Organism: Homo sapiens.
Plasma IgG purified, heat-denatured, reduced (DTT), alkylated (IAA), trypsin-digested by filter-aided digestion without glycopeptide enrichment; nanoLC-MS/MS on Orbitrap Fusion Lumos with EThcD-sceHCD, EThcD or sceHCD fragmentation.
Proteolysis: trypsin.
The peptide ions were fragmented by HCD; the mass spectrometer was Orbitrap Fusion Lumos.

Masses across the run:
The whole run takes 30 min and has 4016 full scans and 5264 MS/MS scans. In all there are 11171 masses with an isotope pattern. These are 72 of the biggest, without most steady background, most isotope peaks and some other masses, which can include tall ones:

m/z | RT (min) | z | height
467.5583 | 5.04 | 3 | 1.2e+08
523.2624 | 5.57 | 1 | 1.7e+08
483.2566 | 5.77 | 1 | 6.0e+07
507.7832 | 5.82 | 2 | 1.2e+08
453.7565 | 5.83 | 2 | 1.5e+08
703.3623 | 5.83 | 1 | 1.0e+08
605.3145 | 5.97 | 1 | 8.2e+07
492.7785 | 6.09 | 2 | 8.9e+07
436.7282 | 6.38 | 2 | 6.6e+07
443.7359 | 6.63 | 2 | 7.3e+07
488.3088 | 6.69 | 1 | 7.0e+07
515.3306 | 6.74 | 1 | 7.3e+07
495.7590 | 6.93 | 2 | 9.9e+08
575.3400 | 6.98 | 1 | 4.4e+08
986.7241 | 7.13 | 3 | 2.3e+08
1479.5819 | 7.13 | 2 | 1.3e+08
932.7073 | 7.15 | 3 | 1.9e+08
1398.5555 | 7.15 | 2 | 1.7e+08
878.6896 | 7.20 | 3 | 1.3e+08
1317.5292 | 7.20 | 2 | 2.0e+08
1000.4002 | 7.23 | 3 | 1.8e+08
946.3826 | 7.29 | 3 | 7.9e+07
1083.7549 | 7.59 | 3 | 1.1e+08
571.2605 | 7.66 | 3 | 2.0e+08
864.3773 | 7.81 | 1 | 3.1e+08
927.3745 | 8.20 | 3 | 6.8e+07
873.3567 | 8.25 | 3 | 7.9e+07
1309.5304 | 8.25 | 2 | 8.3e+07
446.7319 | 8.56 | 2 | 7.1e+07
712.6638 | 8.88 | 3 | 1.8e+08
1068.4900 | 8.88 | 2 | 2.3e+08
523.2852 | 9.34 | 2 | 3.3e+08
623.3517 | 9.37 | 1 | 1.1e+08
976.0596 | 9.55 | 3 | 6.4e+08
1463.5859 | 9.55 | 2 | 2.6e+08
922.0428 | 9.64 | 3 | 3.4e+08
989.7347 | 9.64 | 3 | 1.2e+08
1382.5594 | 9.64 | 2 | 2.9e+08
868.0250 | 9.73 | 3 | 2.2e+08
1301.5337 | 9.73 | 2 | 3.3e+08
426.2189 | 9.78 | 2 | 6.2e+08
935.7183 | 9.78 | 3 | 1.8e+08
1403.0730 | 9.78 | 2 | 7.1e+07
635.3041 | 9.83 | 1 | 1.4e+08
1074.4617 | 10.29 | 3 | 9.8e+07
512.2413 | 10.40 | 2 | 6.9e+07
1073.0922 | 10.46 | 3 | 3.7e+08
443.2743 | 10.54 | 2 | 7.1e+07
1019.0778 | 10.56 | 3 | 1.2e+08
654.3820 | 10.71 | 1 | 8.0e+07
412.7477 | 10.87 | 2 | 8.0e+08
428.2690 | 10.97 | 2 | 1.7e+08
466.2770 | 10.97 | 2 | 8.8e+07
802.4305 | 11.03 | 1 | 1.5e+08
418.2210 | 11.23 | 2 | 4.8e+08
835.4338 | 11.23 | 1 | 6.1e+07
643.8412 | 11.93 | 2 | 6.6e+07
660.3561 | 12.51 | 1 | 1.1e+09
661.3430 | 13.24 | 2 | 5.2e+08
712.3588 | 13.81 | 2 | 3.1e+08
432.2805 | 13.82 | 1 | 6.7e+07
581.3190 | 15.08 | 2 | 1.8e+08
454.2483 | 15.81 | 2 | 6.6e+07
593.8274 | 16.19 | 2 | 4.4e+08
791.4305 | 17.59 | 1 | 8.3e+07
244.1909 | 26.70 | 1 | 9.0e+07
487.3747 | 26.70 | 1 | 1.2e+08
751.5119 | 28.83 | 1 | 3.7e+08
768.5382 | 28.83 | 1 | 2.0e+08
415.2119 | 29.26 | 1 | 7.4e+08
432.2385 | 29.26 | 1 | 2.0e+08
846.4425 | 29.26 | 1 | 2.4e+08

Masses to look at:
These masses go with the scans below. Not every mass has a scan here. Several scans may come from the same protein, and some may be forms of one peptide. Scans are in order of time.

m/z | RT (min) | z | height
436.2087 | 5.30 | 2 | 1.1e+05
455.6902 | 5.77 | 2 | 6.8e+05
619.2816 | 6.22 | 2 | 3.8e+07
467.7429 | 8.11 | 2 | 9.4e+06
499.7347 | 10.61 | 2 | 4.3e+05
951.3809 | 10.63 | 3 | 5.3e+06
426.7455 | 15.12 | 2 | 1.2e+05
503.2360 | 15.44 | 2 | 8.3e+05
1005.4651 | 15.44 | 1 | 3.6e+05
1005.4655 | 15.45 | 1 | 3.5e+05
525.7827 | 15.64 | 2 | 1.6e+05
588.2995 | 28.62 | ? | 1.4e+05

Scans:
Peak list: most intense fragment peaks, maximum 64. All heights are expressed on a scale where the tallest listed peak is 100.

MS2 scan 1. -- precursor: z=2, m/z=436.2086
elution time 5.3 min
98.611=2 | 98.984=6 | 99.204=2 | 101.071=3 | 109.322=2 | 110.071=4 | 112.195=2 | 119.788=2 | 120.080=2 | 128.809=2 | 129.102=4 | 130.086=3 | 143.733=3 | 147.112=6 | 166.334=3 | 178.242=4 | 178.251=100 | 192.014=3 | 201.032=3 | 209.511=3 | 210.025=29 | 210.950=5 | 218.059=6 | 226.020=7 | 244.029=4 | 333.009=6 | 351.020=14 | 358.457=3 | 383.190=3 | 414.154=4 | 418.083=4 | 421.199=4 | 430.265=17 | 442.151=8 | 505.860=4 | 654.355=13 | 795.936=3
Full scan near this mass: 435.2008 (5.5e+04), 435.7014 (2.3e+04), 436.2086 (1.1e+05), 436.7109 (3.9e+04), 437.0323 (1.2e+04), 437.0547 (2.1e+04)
Peak annotations: 430.265 y4 | 654.355 y6 | 442.151 b4 | 147.112 y1 | 218.059 b2 | 110.071 immonium H | 129.102 y1-H2O | 414.154 a4 | 130.086 y1-NH3
Interpretation: GC(+57.02)SHPSVK
Estimated confidence: unlikely
Source protein: von Willebrand factor (VWF, P04275), if the peptide is right

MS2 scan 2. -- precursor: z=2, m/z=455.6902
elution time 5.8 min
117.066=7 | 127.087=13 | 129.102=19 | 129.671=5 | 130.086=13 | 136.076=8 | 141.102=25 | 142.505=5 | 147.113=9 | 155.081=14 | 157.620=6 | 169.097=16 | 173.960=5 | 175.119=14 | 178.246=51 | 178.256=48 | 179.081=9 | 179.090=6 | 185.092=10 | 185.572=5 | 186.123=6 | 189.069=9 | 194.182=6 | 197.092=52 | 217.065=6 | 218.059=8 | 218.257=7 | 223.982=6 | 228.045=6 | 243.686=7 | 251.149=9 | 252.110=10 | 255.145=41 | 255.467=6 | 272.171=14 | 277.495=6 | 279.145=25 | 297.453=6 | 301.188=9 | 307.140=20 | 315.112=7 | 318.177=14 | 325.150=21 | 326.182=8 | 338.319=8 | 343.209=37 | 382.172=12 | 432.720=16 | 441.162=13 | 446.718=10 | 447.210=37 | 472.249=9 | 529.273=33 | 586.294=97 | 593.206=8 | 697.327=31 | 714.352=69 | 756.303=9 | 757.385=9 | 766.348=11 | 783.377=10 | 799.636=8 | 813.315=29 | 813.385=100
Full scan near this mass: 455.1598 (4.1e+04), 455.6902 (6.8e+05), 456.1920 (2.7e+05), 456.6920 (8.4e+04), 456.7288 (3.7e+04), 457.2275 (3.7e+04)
Peak annotations: 813.315 y7 | 129.102 y1-H2O | 318.177 y3 | 155.081 b2 | 127.087 a2 | 130.086 y1-NH3 | 147.113 y1 | 756.303 y6 | 593.206 b5 | 136.076 immonium Y | 315.112 b3 | 186.123 y2-H2O
Interpretation: PGC(+57.02)YDNGK
Estimated confidence: possible
Source protein: Fibronectin (FN1, P02751), if the peptide is right

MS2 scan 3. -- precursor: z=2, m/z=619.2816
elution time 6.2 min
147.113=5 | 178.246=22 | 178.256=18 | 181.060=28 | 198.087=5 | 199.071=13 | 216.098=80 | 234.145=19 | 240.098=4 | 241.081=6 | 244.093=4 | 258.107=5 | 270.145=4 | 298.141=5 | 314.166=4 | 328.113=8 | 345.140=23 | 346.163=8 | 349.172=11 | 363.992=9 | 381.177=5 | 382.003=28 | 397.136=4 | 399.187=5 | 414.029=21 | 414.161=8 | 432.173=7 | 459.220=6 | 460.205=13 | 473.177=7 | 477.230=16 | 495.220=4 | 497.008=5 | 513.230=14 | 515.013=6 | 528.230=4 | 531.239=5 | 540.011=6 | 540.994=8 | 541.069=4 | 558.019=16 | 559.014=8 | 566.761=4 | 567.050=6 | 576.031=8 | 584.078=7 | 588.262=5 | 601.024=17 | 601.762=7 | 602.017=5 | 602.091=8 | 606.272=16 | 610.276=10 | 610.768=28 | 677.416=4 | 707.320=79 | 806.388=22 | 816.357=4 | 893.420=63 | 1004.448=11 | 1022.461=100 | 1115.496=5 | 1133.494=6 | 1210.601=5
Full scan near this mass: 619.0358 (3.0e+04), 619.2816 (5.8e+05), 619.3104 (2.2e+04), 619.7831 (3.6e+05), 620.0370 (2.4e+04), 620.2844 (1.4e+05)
Peak annotations: 1022.461 y9 | 216.098 b2 | 707.320 y6 | 893.420 y8 | 610.768 p-NH3++ | 345.140 b3 | 806.388 y7 | 234.145 y2 | 606.272 y5 | 477.230 y4 | 513.230 b5-H2O | 199.071 b2-NH3 | 460.205 y4-NH3 | 349.172 y3 | 1004.448 y9-H2O | 610.276 p-H2O++ | 328.113 b3-NH3 | 414.161 b4-H2O | 432.173 b4 | 1133.494 y10-NH3 | 459.220 y4-H2O | 147.113 y1 | 588.262 y5-H2O | 258.107 internal-QE | 531.239 b5 | 198.087 b2-H2O | 240.098 internal-QE-H2O | 244.093 internal-QD | 566.761 y10-H2O++
Interpretation: SQESVTEQDSK
Estimated confidence: confident
Source protein: Immunoglobulin kappa light chain (P0DOX7) (or a close relative)

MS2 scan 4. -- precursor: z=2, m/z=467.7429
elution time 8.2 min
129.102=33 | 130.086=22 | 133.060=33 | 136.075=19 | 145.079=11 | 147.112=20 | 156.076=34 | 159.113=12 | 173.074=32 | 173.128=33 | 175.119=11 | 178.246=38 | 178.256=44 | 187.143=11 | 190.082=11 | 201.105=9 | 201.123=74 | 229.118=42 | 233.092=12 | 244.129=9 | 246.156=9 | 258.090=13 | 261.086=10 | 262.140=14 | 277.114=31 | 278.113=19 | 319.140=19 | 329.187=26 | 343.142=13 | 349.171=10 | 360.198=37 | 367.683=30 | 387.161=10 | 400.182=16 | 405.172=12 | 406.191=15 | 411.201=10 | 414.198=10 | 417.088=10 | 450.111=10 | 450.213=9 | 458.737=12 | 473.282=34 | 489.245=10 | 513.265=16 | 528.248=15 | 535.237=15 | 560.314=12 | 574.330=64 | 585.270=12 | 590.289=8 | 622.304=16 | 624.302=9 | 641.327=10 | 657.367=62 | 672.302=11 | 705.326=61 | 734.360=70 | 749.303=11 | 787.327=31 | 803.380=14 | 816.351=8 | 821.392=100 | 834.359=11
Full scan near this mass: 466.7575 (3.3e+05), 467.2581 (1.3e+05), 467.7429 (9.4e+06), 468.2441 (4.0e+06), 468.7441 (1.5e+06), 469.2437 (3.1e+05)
Peak annotations: 821.392 y7 | 201.123 b2 | 734.360 y6 | 574.330 y5 | 360.198 y3 | 473.282 y4 | 173.128 a2 | 367.683 y6++ | 803.380 y7-H2O | 343.142 b3-H2O | 458.737 p-H2O++ | 175.119 y1 | 411.201 y7++
Interpretation: ISC(+57.02)TIANR
Estimated confidence: confident
Source protein: Fibronectin (FN1, P02751)

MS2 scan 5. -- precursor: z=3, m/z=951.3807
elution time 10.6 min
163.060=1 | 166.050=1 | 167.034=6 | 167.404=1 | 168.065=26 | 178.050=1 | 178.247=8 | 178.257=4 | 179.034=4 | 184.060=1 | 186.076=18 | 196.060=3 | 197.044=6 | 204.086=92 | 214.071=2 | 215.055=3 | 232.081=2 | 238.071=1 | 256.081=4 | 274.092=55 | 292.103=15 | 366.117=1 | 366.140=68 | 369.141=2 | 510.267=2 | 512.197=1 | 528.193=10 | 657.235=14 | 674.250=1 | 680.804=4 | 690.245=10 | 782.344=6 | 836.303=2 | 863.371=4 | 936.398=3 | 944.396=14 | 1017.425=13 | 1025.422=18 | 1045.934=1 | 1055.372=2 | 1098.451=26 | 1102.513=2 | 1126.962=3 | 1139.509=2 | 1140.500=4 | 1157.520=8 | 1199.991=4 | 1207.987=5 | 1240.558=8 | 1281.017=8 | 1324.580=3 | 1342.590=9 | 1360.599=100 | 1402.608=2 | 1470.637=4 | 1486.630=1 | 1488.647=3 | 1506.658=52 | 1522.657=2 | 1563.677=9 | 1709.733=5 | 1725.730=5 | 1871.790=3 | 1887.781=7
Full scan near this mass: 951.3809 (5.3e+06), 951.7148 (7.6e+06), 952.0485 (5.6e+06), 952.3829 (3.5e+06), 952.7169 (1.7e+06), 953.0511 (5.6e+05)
Peak annotations: none made
Interpretation: no reliable match

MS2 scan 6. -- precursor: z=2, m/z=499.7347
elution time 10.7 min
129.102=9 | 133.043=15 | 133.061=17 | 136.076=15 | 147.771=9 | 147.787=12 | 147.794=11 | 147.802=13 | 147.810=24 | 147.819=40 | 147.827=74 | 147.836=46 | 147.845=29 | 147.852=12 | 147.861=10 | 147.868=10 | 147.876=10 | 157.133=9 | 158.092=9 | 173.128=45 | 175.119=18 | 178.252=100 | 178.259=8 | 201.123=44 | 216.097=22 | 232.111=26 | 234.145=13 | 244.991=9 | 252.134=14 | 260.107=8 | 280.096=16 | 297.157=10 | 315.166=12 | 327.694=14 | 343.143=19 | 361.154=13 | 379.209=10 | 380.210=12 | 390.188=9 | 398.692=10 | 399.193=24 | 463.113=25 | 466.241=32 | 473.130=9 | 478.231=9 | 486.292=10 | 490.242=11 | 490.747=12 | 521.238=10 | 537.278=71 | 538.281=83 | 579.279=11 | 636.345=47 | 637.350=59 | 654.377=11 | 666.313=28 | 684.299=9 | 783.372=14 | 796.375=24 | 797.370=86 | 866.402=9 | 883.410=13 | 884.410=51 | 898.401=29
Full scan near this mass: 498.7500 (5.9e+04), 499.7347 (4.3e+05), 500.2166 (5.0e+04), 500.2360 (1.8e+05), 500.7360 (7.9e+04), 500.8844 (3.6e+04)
Peak annotations: 884.410 y7 | 216.097 b2 | 133.061 y1 | 280.096 y2 | 136.076 immonium Y | 783.372 y6 | 315.166 b3 | 297.157 b3-H2O | 521.238 y4 | 866.402 b7 | 478.231 b4 | 684.299 y5
Interpretation: NTVYLQM(+15.99)N
Estimated confidence: likely
Source protein: Immunoglobulin alpha-2 heavy chain (P0DOX2), if the peptide is right

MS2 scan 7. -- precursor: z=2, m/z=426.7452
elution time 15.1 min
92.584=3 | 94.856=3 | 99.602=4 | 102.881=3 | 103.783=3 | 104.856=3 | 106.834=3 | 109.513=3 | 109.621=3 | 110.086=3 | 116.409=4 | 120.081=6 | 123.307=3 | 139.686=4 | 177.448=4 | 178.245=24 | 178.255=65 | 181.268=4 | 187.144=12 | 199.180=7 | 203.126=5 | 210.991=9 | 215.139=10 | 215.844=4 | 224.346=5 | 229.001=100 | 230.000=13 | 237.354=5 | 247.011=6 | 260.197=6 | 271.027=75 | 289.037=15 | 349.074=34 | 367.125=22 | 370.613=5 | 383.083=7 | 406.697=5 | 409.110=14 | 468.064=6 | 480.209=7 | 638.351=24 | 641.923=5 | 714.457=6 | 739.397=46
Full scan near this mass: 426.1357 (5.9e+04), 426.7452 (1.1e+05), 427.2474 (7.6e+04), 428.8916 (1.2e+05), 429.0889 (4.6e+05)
Peak annotations: 739.397 y6 | 638.351 y5 | 187.144 a2 | 215.139 b2 | 260.197 y2
Interpretation: LTSQYIK
Estimated confidence: likely
Source protein: Plectin (PLEC, Q15149), if the peptide is right

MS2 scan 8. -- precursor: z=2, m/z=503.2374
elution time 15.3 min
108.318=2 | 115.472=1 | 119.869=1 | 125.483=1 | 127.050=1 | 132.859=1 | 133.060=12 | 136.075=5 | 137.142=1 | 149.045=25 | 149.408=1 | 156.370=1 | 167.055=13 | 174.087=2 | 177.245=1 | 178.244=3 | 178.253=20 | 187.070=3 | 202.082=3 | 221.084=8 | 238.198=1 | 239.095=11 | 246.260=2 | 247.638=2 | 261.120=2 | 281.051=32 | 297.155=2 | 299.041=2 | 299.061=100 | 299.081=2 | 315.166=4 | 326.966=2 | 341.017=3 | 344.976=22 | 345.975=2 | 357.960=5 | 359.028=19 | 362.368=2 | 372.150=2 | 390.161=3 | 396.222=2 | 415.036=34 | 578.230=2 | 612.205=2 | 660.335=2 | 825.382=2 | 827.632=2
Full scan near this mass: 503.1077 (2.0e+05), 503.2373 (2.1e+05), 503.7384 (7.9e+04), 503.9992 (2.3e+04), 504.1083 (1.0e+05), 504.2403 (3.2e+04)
Peak annotations: 133.060 y1 | 315.166 b3 | 187.070 y2-NH3 | 202.082 b2 | 390.161 y4 | 297.155 b3-H2O | 261.120 y3 | 372.150 y4-H2O | 174.087 a2
Interpretation: NSLLGMEGAN
Estimated confidence: probable
Source protein: Complement C1q subcomponent subunit B (C1QB, P02746)

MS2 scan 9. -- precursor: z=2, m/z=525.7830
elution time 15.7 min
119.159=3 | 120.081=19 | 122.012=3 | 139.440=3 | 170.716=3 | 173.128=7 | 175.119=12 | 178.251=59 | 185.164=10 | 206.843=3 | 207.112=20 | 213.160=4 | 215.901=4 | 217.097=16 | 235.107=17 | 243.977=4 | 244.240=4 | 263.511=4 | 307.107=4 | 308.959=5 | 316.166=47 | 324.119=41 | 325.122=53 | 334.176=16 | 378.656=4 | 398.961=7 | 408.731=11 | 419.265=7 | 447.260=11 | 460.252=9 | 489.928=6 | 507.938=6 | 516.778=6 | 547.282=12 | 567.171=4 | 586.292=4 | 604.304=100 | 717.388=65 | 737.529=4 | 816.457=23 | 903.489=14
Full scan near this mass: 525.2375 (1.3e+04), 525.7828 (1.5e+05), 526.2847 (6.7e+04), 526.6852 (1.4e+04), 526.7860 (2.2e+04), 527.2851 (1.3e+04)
Peak annotations: 604.304 y6 | 717.388 y7 | 316.166 b3-H2O | 816.457 y8 | 207.112 a2 | 120.081 immonium F | 235.107 b2 | 334.176 b3 | 217.097 b2-H2O | 903.489 y9 | 175.119 y1 | 547.282 y5 | 447.260 b4 | 408.731 y8++ | 185.164 internal-VL-CO | 460.252 y4 | 419.265 a4 | 516.778 p-H2O++ | 586.292 y6-H2O | 213.160 internal-VL
Interpretation: FSVLGSGLN(+0.98)R
Estimated confidence: probable
Source protein: Immunoglobulin lambda variable 9-49 (IGLV9-49, A0A0B4J1Y8)

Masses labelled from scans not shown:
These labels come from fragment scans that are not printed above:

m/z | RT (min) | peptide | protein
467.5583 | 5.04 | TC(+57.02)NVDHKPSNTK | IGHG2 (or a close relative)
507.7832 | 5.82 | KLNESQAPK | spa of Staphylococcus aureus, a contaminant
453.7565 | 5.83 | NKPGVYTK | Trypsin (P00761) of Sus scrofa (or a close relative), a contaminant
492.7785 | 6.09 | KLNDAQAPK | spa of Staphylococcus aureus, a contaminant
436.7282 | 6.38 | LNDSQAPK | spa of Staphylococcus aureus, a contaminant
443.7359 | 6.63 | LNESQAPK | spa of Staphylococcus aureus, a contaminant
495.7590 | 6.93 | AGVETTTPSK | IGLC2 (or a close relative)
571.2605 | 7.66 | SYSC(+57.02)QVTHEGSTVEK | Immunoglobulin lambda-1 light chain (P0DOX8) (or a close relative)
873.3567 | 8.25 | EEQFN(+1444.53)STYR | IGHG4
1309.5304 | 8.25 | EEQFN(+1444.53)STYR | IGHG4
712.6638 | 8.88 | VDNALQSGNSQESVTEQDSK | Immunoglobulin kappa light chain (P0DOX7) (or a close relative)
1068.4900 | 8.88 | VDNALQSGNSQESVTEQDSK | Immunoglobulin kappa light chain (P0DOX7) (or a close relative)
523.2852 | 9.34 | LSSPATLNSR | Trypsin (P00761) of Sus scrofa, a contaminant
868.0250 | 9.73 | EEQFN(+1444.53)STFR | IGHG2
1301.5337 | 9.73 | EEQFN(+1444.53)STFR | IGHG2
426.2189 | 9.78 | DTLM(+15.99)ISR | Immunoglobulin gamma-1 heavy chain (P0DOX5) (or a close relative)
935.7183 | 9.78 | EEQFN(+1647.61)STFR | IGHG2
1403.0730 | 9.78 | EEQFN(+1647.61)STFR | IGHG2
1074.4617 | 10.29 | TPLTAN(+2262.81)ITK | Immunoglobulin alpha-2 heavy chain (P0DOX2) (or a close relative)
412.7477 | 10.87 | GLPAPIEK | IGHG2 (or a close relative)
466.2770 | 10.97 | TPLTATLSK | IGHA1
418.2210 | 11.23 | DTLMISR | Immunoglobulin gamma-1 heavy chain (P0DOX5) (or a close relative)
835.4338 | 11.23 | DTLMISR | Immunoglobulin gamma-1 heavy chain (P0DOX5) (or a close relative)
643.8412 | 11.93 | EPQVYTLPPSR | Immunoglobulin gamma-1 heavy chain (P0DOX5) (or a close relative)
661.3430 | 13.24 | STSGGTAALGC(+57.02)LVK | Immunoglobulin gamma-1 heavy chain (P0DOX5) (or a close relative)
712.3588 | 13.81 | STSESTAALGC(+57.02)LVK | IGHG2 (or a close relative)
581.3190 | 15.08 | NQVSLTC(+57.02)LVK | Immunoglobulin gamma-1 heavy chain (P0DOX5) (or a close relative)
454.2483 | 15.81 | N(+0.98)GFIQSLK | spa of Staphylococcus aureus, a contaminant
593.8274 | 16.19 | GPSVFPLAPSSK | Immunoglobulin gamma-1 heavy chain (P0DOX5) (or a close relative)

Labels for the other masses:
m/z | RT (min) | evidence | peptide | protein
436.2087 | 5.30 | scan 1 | GC(+57.02)SHPSVK (only a guess) | VWF, if the peptide is right
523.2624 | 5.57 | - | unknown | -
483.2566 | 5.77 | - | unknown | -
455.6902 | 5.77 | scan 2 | PGC(+57.02)YDNGK (uncertain) | FN1, if the peptide is right
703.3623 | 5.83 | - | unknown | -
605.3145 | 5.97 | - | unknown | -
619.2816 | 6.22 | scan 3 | SQESVTEQDSK | Immunoglobulin kappa light chain (P0DOX7) (or a close relative)
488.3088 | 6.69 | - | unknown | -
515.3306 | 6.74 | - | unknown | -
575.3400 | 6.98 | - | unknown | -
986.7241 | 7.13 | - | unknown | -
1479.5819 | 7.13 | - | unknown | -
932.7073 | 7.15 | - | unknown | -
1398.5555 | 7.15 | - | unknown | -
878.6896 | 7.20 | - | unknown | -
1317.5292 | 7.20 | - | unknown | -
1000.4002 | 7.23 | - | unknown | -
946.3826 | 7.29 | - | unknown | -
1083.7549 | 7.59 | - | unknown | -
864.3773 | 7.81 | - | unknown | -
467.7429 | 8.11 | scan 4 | ISC(+57.02)TIANR | FN1
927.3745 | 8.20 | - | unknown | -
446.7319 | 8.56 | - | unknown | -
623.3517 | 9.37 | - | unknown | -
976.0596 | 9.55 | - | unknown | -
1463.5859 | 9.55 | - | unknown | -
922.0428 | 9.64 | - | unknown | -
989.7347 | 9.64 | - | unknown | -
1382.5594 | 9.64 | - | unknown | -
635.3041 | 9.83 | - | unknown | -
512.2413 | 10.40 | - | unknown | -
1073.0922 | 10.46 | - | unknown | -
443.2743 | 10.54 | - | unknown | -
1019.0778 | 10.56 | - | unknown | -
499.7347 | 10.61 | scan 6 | NTVYLQM(+15.99)N (uncertain) | Immunoglobulin alpha-2 heavy chain (P0DOX2), if the peptide is right
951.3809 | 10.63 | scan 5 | unknown | -
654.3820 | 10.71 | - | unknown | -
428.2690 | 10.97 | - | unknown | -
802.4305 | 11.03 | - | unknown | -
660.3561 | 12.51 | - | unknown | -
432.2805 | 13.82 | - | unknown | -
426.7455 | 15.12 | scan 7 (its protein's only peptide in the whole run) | LTSQYIK (uncertain) | PLEC, if the peptide is right (rests on one peptide)
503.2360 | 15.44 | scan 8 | NSLLGMEGAN | C1QB
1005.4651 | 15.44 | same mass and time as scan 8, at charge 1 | NSLLGMEGAN | C1QB
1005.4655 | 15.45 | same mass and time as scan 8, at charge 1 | NSLLGMEGAN | C1QB
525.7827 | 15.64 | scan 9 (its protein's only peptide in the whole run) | FSVLGSGLN(+0.98)R | IGLV9-49 (rests on one peptide)
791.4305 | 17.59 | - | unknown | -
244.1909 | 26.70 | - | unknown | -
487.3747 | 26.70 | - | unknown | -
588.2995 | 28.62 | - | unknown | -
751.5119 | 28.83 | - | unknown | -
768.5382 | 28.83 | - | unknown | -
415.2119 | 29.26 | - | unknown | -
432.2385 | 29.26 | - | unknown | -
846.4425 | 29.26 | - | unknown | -